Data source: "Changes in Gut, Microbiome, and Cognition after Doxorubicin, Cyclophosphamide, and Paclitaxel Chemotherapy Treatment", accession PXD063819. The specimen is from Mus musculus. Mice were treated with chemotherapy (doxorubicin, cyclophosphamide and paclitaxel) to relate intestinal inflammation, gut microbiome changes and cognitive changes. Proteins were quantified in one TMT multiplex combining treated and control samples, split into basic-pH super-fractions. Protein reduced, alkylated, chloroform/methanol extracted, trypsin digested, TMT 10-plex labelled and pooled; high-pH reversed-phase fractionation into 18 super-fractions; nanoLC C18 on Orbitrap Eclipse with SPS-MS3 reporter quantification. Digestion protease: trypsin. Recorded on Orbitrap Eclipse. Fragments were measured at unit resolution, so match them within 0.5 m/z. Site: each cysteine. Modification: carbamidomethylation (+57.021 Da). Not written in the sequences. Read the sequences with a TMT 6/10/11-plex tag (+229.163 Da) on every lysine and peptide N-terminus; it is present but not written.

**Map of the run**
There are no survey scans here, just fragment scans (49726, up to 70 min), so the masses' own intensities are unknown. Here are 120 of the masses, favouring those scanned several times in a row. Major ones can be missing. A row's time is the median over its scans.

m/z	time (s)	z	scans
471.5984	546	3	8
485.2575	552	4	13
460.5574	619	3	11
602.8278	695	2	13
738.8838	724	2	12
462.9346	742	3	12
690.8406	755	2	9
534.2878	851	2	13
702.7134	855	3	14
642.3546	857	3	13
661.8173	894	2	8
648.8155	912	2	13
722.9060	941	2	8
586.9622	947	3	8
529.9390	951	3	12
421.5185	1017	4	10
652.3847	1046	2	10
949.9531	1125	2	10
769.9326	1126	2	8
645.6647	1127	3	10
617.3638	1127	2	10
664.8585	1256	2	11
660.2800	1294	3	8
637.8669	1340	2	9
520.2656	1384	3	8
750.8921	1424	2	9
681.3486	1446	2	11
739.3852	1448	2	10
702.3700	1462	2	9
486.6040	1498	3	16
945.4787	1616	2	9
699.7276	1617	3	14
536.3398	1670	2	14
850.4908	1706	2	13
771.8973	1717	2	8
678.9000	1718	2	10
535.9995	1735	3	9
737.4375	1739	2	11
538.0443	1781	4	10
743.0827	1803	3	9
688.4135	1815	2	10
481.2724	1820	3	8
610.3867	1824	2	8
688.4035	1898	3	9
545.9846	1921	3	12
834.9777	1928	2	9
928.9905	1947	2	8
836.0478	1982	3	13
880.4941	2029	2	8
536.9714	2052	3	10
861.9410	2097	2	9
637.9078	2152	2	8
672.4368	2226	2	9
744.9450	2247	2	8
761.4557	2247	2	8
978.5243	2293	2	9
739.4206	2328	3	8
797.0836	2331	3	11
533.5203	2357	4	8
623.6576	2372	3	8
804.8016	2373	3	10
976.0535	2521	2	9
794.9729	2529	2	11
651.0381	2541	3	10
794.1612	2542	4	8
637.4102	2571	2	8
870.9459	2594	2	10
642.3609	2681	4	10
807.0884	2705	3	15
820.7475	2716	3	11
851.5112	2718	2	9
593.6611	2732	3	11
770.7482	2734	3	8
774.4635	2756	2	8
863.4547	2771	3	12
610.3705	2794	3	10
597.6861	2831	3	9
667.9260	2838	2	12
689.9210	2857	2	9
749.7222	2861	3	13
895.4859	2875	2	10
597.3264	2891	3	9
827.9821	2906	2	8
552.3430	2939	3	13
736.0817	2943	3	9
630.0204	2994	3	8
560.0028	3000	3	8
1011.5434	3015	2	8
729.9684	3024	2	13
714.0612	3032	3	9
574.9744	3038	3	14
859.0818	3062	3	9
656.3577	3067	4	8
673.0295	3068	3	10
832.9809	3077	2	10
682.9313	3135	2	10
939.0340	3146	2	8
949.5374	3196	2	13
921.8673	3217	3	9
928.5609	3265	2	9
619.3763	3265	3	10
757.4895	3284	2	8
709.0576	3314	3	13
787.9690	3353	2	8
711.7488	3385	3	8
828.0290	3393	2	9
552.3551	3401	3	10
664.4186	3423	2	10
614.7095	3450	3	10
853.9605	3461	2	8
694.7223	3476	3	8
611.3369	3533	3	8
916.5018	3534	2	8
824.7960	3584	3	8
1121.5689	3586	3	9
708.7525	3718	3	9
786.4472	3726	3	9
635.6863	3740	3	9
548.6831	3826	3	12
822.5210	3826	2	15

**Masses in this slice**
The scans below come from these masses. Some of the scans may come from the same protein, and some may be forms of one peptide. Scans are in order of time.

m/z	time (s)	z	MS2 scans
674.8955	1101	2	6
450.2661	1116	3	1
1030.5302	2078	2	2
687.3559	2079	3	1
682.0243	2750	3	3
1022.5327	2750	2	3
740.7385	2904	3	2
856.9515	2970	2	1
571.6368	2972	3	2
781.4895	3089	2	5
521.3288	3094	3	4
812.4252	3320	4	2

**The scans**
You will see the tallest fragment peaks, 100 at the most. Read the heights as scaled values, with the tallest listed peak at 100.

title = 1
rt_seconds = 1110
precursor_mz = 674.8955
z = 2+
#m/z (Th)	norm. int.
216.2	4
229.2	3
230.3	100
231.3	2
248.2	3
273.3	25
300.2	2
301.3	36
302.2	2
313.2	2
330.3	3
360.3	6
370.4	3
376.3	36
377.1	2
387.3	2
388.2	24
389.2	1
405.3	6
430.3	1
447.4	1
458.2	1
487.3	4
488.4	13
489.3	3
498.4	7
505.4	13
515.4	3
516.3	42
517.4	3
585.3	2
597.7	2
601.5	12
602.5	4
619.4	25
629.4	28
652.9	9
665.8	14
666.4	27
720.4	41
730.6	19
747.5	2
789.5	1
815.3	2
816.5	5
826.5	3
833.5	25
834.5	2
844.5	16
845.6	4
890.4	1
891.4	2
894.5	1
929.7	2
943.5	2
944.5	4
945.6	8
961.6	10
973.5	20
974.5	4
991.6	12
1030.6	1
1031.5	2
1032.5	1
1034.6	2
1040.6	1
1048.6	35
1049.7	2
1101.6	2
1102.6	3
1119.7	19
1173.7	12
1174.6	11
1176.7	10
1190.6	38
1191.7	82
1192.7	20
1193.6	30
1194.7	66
Possible sequences:
#1 ASQLTNEK | near certain, 99%
Source protein: Alkaline phosphatase (Alpi, F8VPQ6)
Ions assigned: 516.3: b3; 720.4: y4; 301.3: b1; 376.3: y1; 1048.6: y7; 629.4: b4; 273.3: a1; 619.4: y3; 833.5: y5; 388.2: b2; 973.5: b7; 730.6: b5; 844.5: b6; 665.8: precursor-H2O++; 488.4: a3 or y2-NH3; 505.4: y2; 601.5: a4 or y3-H2O; 961.6: y6; 945.6: a7; 498.4: b3-H2O; 360.3: a2; 944.5: y6-NH3; 487.3: y2-H2O; 974.5: b7 isotope; 845.6: b6 isotope; 517.4: b3 isotope; 370.4: b2-H2O; 826.5: b6-H2O; 943.5: y6-H2O; 1049.7: y7 isotope; 377.1: y1 isotope; 834.5: y5 isotope; 389.2: b2 isotope

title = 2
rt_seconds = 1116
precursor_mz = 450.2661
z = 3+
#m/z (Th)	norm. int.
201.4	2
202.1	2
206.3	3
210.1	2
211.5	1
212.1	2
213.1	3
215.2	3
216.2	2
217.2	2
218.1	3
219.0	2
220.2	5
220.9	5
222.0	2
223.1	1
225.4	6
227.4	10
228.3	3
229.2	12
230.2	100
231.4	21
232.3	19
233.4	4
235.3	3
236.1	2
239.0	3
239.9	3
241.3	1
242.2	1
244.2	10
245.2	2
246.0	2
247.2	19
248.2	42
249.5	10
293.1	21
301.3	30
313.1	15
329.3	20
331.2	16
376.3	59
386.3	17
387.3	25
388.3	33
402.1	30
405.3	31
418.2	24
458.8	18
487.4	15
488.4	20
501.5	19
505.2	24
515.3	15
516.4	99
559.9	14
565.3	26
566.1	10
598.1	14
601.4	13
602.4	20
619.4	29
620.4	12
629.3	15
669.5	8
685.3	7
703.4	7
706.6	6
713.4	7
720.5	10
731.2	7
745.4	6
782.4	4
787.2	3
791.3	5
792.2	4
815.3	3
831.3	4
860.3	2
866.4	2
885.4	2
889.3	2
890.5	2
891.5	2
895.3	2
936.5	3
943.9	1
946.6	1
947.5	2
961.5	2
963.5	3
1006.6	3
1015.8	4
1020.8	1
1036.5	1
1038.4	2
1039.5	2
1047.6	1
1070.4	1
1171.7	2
Same neutral mass as scan 1, in a different charge state and at about the same time. Recurring here: scan 1's b2, b3, b4, y1, y2, y3, y4 and y6.
Possible sequences:
#1 ASQLTNEK | near certain, 99%
Source protein: Alkaline phosphatase (Alpi, F8VPQ6)
Ions assigned: 516.4: b3; 376.3: y1; 388.3: b2; 301.3: b1; 619.4: y3; 505.2: y2; 488.4: a3 or y2-NH3; 602.4: y3-NH3; 629.3: b4; 487.4: b7++ or y2-H2O; 601.4: y3-H2O; 620.4: y3 isotope; 720.5: y4; 713.4: b5-NH3; 961.5: y6

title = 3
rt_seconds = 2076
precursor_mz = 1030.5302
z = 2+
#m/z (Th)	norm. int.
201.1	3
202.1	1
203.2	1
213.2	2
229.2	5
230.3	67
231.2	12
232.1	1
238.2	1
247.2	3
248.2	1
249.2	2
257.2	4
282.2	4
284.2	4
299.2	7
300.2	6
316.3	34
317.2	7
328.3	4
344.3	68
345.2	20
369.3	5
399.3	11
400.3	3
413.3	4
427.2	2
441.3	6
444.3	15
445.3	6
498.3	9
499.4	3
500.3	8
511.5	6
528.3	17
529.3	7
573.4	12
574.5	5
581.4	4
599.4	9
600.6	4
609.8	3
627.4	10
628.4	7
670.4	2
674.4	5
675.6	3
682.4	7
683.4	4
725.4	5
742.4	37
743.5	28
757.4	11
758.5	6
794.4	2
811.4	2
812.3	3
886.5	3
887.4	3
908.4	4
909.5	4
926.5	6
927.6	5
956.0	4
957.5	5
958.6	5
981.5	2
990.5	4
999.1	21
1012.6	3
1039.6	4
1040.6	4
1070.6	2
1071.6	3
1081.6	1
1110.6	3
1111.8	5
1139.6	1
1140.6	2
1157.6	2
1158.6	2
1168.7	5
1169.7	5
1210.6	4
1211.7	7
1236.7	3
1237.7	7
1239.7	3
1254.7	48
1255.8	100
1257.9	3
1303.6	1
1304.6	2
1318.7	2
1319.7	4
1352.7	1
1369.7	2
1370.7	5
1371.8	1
Possible sequences:
#1 NPSVDPSLAEM[Oxidation]TEVAVR | near certain, 99%
Source protein: Alkaline phosphatase (Alpi, F8VPQ6)
Ions assigned: 344.3: b1; 742.4: b5; 316.3: a1; 345.2: y3; 528.3: b3; 444.3: y4; 573.4: y5; 627.4: b4; 599.4: a4; 500.3: a3; 529.3: b3 isotope; 926.5: b7; 441.3: b2; 445.3: y4 isotope; 574.5: y5 isotope; 725.4: b5-NH3; 674.4: y6; 328.3: y3-NH3; 257.2: y2-NH3; 908.4: b7-H2O; 1039.6: b8; 413.3: a2; 1239.7: b10; 1110.6: b9; 427.2: y4-NH3; 1369.7: b11-NH3

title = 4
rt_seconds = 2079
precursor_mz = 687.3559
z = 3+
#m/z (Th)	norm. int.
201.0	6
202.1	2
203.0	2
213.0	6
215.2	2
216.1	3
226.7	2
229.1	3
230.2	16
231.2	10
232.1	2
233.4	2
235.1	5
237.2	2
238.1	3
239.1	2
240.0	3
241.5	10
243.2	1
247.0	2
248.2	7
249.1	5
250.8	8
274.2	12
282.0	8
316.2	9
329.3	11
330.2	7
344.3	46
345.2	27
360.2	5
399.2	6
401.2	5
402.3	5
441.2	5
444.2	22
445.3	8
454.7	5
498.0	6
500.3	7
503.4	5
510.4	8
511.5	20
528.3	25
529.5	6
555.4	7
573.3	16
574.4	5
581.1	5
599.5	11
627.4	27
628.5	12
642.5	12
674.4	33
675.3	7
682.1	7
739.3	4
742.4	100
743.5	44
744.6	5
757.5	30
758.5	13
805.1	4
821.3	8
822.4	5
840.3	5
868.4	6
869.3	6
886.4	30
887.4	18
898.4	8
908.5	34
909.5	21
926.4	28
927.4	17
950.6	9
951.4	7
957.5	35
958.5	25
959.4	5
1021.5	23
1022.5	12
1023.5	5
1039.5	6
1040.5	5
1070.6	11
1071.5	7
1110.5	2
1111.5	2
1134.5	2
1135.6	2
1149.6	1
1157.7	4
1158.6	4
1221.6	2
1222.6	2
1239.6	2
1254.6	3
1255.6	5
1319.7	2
The same neutral mass as scan 3, at another charge and at about the same time. Shared peaks include scan 3's b7, b8, b9, b10, y3, y4, y5 and y6.
Possible sequences:
#1 NPSVDPSLAEM[Oxidation]TEVAVR | near certain, 99%
Source protein: Alkaline phosphatase (Alpi, F8VPQ6)
Ions assigned: 742.4: b5; 344.3: b1; 743.5: b5 isotope; 908.5: b7-H2O; 674.4: y6; 926.4: b7; 627.4: b4; 345.2: y3; 528.3: b3; 1021.5: y9; 444.2: y4; 511.5: y9++ or b8-H2O++; 927.4: b7 isotope; 573.3: y5; 628.5: b4 isotope; 274.2: y2; 1022.5: y9 isotope; 599.5: a4; 950.6: y8; 316.2: a1; 445.3: y4 isotope; 675.3: y6 isotope; 555.4: y5-H2O; 500.3: a3; 1039.5: b8; 529.5: b3 isotope; 574.4: y5 isotope; 441.2: b2; 1134.5: y10; 1239.6: b10; 1222.6: b10-NH3; 1110.5: b9; 1111.5: b9 isotope; 1135.6: y10 isotope

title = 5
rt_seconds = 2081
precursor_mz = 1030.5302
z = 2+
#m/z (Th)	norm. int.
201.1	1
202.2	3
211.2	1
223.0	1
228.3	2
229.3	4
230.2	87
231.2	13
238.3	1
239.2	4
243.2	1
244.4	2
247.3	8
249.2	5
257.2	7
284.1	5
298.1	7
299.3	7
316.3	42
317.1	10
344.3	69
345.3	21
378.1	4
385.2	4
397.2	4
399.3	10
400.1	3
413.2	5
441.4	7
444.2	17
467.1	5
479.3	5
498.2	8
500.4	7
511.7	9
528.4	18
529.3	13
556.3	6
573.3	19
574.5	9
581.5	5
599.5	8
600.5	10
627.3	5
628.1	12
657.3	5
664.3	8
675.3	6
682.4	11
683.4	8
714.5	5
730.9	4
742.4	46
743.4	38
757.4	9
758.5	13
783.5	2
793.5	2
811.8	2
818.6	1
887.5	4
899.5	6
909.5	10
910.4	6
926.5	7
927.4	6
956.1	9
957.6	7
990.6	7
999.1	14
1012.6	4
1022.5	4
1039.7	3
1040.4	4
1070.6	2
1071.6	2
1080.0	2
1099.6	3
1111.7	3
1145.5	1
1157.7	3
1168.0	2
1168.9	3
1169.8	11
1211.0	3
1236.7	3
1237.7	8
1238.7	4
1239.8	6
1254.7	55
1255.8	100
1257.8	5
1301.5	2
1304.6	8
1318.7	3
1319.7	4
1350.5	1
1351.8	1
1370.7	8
The same precursor as scan 3 and at about the same time. Shared peaks include that scan's b4, b5, b7, b8, b10, y3, y4 and y5.
Possible sequences:
#1 NPSVDPSLAEM[Oxidation]TEVAVR | near certain, 99%
Source protein: Alkaline phosphatase (Alpi, F8VPQ6)
Ions assigned: 344.3: b1; 742.4: b5; 316.3: a1; 345.3: y3; 573.3: y5; 528.4: b3; 444.2: y4; 909.5: b7-NH3; 599.5: a4; 257.2: y2-NH3; 926.5: b7; 500.4: a3; 441.4: b2; 1239.8: b10; 556.3: y5-NH3; 910.4: b7-NH3 isotope; 657.3: y6-NH3; 627.3: b4; 413.2: a2; 1039.7: b8; 1318.7: y12

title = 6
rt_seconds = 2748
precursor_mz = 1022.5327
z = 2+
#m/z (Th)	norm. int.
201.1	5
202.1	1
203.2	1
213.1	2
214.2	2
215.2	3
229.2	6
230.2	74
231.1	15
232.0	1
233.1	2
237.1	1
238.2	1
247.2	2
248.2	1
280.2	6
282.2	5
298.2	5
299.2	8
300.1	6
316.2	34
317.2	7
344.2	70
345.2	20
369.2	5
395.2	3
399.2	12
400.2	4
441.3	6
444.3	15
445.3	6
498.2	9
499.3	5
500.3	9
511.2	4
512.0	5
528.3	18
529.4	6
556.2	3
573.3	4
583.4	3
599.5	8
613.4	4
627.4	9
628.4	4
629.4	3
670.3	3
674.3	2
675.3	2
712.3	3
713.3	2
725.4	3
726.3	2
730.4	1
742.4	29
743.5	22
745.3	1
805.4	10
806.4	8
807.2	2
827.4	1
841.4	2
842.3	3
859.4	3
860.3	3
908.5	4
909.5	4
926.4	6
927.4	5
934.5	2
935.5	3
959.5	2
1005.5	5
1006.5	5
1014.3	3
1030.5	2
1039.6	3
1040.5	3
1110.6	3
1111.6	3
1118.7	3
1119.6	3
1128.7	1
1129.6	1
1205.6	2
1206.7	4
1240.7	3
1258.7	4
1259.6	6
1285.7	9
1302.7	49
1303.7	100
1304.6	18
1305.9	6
Compared with scan 3, the neutral mass is about 15.99 Da lighter. The peaks in common include that scan's b5, b7, b8, b9, y3, y4, y5 and y6.
Possible sequences:
#1 NPSVDPSLAEMTEVAVR | near certain, 99%
Source protein: Alkaline phosphatase (Alpi, F8VPQ6)
Ions assigned: 344.2: b1; 1302.7: y12; 316.2: a1; 742.4: b5; 345.2: y3; 528.3: b3; 444.3: y4; 805.4: y7; 1285.7: y12-NH3; 627.4: b4; 500.3: a3; 599.5: a4; 441.3: b2; 529.4: b3 isotope; 926.4: b7; 1005.5: y9; 511.2: b3-NH3; 908.5: b7-H2O; 628.4: b4 isotope; 573.3: y5; 725.4: b5-NH3; 1039.6: b8; 1110.6: b9; 1118.7: y10; 1205.6: y11; 674.3: y6; 934.5: y8

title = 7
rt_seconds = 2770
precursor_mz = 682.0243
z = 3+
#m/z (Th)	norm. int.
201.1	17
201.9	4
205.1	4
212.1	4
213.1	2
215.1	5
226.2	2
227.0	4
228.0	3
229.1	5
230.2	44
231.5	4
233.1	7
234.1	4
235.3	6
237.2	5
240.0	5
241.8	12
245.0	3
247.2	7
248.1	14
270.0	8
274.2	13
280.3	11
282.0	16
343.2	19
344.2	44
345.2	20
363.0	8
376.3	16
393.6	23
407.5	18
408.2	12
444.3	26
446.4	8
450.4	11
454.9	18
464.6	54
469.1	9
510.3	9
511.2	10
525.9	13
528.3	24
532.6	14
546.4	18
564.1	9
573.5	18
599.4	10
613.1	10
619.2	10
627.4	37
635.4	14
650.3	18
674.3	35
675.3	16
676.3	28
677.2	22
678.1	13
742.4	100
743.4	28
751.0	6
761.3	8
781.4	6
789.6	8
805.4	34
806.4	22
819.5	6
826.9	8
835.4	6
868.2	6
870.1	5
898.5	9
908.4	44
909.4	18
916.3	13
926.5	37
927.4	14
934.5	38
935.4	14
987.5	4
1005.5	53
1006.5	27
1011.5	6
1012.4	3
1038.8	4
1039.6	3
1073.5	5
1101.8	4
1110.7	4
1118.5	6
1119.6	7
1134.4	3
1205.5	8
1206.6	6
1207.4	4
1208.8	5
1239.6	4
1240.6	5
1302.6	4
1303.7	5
Same neutral mass as scan 6, in a different charge state and at about the same time. Shared peaks include scan 6's y5, y6, y7, y8, y9, y10, y11 and y12.
Possible sequences:
#1 NPSVDPSLAEMTEVAVR | near certain, 99%
Source protein: Alkaline phosphatase (Alpi, F8VPQ6)
Ions assigned: 742.4: b5; 1005.5: y9; 344.2: b1; 908.4: b7-H2O; 934.5: y8; 627.4: b4; 926.5: b7; 674.3: y6; 805.4: y7; 743.4: b5 isotope; 676.3: precursor-H2O+++; 1006.5: y9 isotope; 444.3: y4; 528.3: b3; 806.4: y7 isotope; 345.2: y3; 573.5: y5; 909.4: b7-H2O isotope; 675.3: y6 isotope; 935.4: y8 isotope; 927.4: b7 isotope; 274.2: y2; 599.4: a4; 511.2: b3-NH3 or b8-H2O++; 510.3: b3-H2O; 898.5: a7; 1205.5: y11; 1206.6: y11 isotope; 1118.5: y10; 987.5: y9-H2O; 1302.6: y12; 1239.6: b10; 1110.7: b9

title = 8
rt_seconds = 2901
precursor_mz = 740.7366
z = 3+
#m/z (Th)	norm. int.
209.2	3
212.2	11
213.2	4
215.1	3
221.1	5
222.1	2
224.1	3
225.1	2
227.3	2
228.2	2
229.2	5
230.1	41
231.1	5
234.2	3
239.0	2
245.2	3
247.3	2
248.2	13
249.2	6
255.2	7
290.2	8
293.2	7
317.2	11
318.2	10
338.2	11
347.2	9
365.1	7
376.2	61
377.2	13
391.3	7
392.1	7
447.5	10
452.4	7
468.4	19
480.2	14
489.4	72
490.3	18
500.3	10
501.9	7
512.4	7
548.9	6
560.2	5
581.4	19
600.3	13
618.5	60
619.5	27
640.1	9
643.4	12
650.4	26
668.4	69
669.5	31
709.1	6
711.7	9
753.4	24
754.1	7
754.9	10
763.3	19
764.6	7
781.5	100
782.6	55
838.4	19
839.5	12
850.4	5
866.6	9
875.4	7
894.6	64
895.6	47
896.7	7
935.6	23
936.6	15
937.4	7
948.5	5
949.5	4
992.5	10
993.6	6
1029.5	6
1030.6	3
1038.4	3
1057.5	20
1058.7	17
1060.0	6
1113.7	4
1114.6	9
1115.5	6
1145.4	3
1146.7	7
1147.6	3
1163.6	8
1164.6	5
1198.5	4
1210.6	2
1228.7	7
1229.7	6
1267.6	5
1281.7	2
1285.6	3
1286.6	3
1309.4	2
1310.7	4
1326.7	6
Possible sequences:
#1 SYTSILYGNGPGYELK | near certain, 99%
Source protein: Alkaline phosphatase (Alpi, F8VPQ6)
Ions assigned: 781.5: y4 or b5; 489.4: y2; 668.4: b4; 894.6: b6; 376.2: y1; 618.5: y3; 895.6: b6 isotope; 669.5: b4 isotope; 619.5: y3 isotope; 650.4: b4-H2O; 935.6: y6; 1057.5: b7; 838.4: y5; 581.4: b3; 468.4: y6++; 490.3: y2 isotope; 1058.7: b7 isotope; 936.6: y6 isotope; 480.2: b2; 377.2: y1 isotope; 839.5: y5 isotope; 643.4: b10++; 317.2: b1; 992.5: y7; 1114.6: b8; 866.6: b14++ or a6; 1163.6: y9; 452.4: a2; 1146.7: y9-NH3; 1228.7: b9; 1115.5: b8 isotope; 1229.7: b9 isotope; 993.6: y7 isotope; 1326.7: y10; 1267.6: b10-H2O; 1164.6: y9 isotope; 1147.6: y9-NH3 isotope; 245.2: y2++; 1210.6: b9-H2O

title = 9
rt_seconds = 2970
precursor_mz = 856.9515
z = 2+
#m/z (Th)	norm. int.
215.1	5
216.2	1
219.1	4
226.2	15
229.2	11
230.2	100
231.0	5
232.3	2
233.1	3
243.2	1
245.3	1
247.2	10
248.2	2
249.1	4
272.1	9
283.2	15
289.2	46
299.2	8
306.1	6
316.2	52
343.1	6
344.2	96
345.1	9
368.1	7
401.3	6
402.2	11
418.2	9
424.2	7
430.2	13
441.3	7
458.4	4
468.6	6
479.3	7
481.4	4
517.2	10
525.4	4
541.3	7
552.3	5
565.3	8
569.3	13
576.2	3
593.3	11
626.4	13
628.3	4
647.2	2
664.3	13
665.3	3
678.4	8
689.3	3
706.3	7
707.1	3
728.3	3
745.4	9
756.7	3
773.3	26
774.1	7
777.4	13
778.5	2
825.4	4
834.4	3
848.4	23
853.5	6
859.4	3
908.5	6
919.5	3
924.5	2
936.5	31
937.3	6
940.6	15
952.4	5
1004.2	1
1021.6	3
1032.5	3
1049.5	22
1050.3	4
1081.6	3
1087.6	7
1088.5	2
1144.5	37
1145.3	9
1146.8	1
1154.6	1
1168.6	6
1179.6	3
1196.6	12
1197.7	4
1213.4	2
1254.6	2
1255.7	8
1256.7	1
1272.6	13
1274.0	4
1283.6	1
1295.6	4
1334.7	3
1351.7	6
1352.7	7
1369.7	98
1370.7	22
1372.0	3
Possible sequences:
#1 NPQGFYLFVEGGR | near certain, 99%
Source protein: Alkaline phosphatase (Alpi, F8VPQ6)
Ions assigned: 1369.7: y12; 344.2: b1; 316.2: a1; 289.2: y3; 1144.5: y10; 936.5: b6; 773.3: b5; 1049.5: b7; 1370.7: y12 isotope; 940.6: y8; 569.3: b3; 664.3: y6; 1272.6: y11; 626.4: b4; 777.4: y7; 1196.6: b8; 517.2: y5; 745.4: a5; 418.2: y4; 1145.3: y10 isotope; 272.1: y3-NH3; 1255.7: y11-NH3; 424.2: b2-NH3; 1352.7: y12-NH3; 441.3: b2; 541.3: a3; 1087.6: y9; 908.5: a6; 1351.7: y12-H2O; 937.3: b6 isotope; 1168.6: a8; 215.1: y2-NH3; 552.3: b3-NH3; 1050.3: b7 isotope; 1295.6: b9; 1197.7: b8 isotope; 1032.5: b7-NH3; 919.5: b6-NH3; 1179.6: b8-NH3; 665.3: y6 isotope; 1021.6: a7; 1088.5: y9 isotope; 778.5: y7 isotope; 1254.6: y11-H2O; 1256.7: y11-NH3 isotope

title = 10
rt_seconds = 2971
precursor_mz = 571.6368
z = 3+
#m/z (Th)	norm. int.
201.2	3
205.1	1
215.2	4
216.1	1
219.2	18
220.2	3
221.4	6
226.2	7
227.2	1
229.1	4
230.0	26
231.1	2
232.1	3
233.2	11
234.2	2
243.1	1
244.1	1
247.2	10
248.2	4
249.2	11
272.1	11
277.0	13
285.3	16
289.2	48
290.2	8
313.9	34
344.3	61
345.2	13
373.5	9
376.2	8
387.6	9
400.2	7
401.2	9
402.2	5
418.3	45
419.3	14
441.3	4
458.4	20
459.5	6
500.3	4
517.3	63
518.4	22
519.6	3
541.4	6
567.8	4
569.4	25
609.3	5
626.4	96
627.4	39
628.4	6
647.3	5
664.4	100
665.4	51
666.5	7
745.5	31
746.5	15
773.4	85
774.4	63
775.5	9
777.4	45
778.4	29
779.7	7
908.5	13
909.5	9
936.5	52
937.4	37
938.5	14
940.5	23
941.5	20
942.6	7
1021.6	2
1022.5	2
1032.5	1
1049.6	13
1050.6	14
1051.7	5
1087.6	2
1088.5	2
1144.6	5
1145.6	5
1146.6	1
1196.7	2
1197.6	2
Same neutral mass as scan 9, at another charge and at about the same time. The peaks in common include scan 9's y3, y4, y5, y6, y7, y8, y9 and y10.
Possible sequences:
#1 NPQGFYLFVEGGR | near certain, 99%
Source protein: Alkaline phosphatase (Alpi, F8VPQ6)
Ions assigned: 664.4: y6; 626.4: b4; 773.4: b5; 517.3: y5; 344.3: b1; 936.5: b6; 665.4: y6 isotope; 289.2: y3; 418.3: y4; 777.4: y7; 627.4: b4 isotope; 937.4: b6 isotope; 313.9: b4++; 745.5: a5; 778.4: y7 isotope; 569.4: b3; 940.5: y8; 518.4: y5 isotope; 285.3: b3++; 419.3: y4 isotope; 1049.6: b7; 272.1: y3-NH3; 401.2: y4-NH3; 400.2: y4-H2O; 541.4: a3; 609.3: b4-NH3; 1144.6: y10; 647.3: y6-NH3; 500.3: y5-NH3; 441.3: b2; 215.2: y2-NH3; 232.1: y2; 1087.6: y9; 1196.7: b8

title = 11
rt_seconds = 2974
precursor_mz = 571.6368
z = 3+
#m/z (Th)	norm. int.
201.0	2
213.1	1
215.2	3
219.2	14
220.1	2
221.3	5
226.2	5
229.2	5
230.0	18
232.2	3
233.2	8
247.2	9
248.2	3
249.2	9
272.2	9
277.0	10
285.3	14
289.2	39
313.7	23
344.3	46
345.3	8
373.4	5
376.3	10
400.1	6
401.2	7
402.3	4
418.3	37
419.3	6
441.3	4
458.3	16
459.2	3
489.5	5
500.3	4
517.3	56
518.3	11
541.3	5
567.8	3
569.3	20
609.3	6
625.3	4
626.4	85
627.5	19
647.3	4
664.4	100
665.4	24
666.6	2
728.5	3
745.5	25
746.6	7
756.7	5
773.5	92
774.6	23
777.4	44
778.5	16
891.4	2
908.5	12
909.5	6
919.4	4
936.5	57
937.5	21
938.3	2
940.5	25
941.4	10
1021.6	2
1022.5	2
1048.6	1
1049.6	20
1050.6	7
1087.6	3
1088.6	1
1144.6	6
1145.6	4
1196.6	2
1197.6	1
Same precursor as scan 10 and at about the same time. Recurring here: scan 10's y3, y4, y5, y6, y7, y8, y9 and y10.
Possible sequences:
#1 NPQGFYLFVEGGR | near certain, 99%
Source protein: Alkaline phosphatase (Alpi, F8VPQ6)
Ions assigned: 664.4: y6; 773.5: b5; 626.4: b4; 936.5: b6; 517.3: y5; 344.3: b1; 777.4: y7; 289.2: y3; 418.3: y4; 745.5: a5; 940.5: y8; 665.4: y6 isotope; 313.7: b4++; 774.6: b5 isotope; 937.5: b6 isotope; 569.3: b3; 1049.6: b7; 627.5: b4 isotope; 778.5: y7 isotope; 285.3: b3++; 518.3: y5 isotope; 941.4: y8 isotope; 272.2: y3-NH3; 401.2: y4-NH3; 1050.6: b7 isotope; 419.3: y4 isotope; 1144.6: y10; 609.3: b4-NH3; 400.1: y4-H2O; 541.3: a3; 1145.6: y10 isotope; 441.3: b2; 500.3: y5-NH3; 919.4: b6-NH3; 215.2: y2-NH3; 1087.6: y9; 232.2: y2; 1196.6: b8; 1088.6: y9 isotope; 1197.6: b8 isotope

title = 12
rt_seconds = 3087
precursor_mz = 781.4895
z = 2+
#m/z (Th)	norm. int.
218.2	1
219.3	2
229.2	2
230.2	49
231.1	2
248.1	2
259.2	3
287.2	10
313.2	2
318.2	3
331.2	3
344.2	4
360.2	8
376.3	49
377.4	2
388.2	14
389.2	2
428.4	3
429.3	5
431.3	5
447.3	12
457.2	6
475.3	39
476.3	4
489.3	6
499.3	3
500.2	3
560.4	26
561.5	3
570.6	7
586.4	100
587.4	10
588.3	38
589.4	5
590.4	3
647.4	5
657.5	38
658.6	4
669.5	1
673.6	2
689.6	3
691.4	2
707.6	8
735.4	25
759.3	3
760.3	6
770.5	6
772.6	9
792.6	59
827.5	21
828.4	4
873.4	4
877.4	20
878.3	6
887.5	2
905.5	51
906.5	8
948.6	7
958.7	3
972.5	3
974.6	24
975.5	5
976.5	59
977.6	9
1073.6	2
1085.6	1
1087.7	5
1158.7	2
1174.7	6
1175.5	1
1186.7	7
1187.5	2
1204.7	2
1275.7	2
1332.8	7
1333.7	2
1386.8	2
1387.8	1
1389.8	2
Possible sequences:
#1 GTSIFGLAPLK | near certain, 99%
Source protein: Alkaline phosphatase (Alpi, F8VPQ6)
Ions assigned: 586.4: y3; 976.5: b8; 792.6: b6; 905.5: b7; 376.3: y1; 475.3: b3; 657.5: y4; 588.3: b4; 560.4: a4; 735.4: b5; 974.6: y7; 827.5: y6; 877.4: a7; 388.2: b2; 447.3: a3; 587.4: y3 isotope; 287.2: b1; 772.6: precursor-H2O++; 977.6: b8 isotope; 906.5: b7 isotope; 360.2: a2; 948.6: a8; 1186.7: b10; 770.5: y5; 489.3: y2; 457.2: b3-H2O; 1174.7: y9; 1087.7: y8; 589.4: b4 isotope; 975.5: y7 isotope; 828.4: y6 isotope; 658.6: y4 isotope; 476.3: b3 isotope; 259.2: a1; 389.2: b2 isotope; 377.4: y1 isotope; 1073.6: b9; 1158.7: a10; 1187.5: b10 isotope; 887.5: b7-H2O; 1175.5: y9 isotope

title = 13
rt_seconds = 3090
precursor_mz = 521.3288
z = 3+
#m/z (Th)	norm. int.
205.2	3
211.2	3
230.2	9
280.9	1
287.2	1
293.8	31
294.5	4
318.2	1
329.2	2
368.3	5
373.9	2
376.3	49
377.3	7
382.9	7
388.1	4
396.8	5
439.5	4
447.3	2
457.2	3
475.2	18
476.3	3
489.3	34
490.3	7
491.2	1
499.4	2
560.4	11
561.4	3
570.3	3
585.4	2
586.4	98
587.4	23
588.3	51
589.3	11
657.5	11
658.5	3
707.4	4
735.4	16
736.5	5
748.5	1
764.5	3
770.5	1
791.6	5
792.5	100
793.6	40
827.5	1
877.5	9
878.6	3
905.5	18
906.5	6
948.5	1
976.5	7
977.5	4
The same neutral mass as scan 12, in a different charge state and at about the same time. Shared peaks include scan 12's b7, b8, y1, y2, y3, y4, y5 and y6.
Possible sequences:
#1 GTSIFGLAPLK | near certain, 99%
Source protein: Alkaline phosphatase (Alpi, F8VPQ6)
Ions assigned: 792.5: b6; 586.4: y3; 588.3: b4; 376.3: y1; 793.6: b6 isotope; 489.3: y2; 293.8: y3++; 587.4: y3 isotope; 475.2: b3; 905.5: b7; 735.4: b5; 589.3: b4 isotope; 657.5: y4; 560.4: a4; 877.5: a7; 377.3: y1 isotope; 490.3: y2 isotope; 976.5: b8; 906.5: b7 isotope; 396.8: b6++; 736.5: b5 isotope; 368.3: b5++; 977.5: b8 isotope; 388.1: b2; 457.2: b3-H2O; 658.5: y4 isotope; 570.3: b4-H2O; 476.3: b3 isotope; 447.3: a3; 329.2: y4++; 827.5: y6; 287.2: b1; 770.5: y5

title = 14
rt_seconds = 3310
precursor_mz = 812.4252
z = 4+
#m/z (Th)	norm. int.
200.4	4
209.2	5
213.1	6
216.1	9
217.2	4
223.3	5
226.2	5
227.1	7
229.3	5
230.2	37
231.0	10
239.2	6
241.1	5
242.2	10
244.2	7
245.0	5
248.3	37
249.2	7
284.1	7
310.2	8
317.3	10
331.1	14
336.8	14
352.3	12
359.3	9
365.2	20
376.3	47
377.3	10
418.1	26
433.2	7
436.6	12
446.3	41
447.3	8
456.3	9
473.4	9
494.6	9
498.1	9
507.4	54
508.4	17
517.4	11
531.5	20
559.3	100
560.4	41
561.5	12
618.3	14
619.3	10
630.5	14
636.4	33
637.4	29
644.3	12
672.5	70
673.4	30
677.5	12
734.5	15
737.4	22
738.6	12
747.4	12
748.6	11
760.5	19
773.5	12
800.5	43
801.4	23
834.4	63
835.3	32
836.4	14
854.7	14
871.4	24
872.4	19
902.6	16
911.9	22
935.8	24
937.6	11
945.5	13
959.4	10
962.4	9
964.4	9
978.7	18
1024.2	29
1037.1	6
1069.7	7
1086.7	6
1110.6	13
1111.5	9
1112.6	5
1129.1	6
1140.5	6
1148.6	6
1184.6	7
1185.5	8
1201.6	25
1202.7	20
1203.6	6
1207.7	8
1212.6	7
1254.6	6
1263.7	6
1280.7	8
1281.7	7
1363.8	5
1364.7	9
Possible sequences:
#1 SELIQASQDPAVTHLM[Oxidation]GLFEPTEMK | near certain, 99%
Source protein: Alkaline phosphatase (Alpi, F8VPQ6)
Ions assigned: 559.3: b3; 672.5: b4; 834.4: y5; 507.4: y2; 376.3: y1; 800.5: b5; 446.3: b2; 560.4: b3 isotope; 636.4: y3; 835.3: y5 isotope; 673.4: b4 isotope; 1201.6: b9; 871.4: b6; 801.4: b5 isotope; 737.4: y4; 1202.7: b9 isotope; 508.4: y2 isotope; 618.3: y3-H2O; 1110.6: y7; 945.5: y6-H2O; 738.6: y4 isotope; 377.3: y1 isotope; 317.3: b1; 1111.5: y7 isotope; 447.3: b2 isotope; 1184.6: b9-NH3; 1263.7: y9-NH3; 1086.7: b8

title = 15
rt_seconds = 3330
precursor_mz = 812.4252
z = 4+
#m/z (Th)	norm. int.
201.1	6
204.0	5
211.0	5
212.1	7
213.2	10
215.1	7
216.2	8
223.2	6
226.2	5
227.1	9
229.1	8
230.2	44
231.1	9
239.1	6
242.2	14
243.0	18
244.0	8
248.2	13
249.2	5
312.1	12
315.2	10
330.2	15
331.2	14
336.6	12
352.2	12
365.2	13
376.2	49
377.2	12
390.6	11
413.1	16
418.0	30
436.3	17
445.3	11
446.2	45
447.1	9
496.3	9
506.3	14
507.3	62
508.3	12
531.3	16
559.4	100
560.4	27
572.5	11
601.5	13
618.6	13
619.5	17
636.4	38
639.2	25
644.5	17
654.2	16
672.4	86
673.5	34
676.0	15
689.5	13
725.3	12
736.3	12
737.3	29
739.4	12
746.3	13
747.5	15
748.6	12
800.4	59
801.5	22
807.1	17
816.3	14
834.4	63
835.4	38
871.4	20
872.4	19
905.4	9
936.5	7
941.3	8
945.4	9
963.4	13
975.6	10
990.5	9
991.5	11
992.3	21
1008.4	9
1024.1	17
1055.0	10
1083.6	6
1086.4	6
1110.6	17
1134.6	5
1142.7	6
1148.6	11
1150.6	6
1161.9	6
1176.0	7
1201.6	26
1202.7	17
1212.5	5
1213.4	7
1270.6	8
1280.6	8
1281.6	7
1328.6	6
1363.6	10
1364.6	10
The same precursor as scan 14 and at about the same time. Shared peaks include that scan's b6, b9, y1, y2, y3, y4, y5 and y7.
Possible sequences:
#1 SELIQASQDPAVTHLM[Oxidation]GLFEPTEMK | near certain, 99%
Source protein: Alkaline phosphatase (Alpi, F8VPQ6)
Ions assigned: 559.4: b3; 672.4: b4; 834.4: y5; 507.3: y2; 800.4: b5; 376.2: y1; 446.2: b2; 636.4: y3; 835.4: y5 isotope; 673.5: b4 isotope; 737.3: y4; 560.4: b3 isotope; 1201.6: b9; 801.5: b5 isotope; 871.4: b6; 1110.6: y7; 1202.7: b9 isotope; 531.3: a3; 963.4: y6; 508.3: y2 isotope; 377.2: y1 isotope; 945.4: y6-H2O; 447.1: b2 isotope; 1270.6: a10; 1142.7: b19++

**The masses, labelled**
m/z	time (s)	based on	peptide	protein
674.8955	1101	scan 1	ASQLTNEK	Alpi
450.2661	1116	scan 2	ASQLTNEK	Alpi
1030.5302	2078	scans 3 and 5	NPSVDPSLAEM[Oxidation]TEVAVR	Alpi
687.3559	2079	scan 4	NPSVDPSLAEM[Oxidation]TEVAVR	Alpi
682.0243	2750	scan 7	NPSVDPSLAEMTEVAVR	Alpi
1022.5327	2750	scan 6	NPSVDPSLAEMTEVAVR	Alpi
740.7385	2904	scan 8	SYTSILYGNGPGYELK	Alpi
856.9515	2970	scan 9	NPQGFYLFVEGGR	Alpi
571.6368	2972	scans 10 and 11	NPQGFYLFVEGGR	Alpi
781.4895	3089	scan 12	GTSIFGLAPLK	Alpi
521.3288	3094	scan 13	GTSIFGLAPLK	Alpi
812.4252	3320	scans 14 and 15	SELIQASQDPAVTHLM[Oxidation]GLFEPTEMK	Alpi

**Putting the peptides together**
- Scans 1, 2, 3, 4, 5, 6, 7, 8, 9, 10, 11, 12, 13, 14 and 15: 6 peptides of Alkaline phosphatase (Alpi, F8VPQ6). These scans cover residues 271-295, 301-317, 322-334, 361-368, 391-401 and 407-422 of its 554 residues.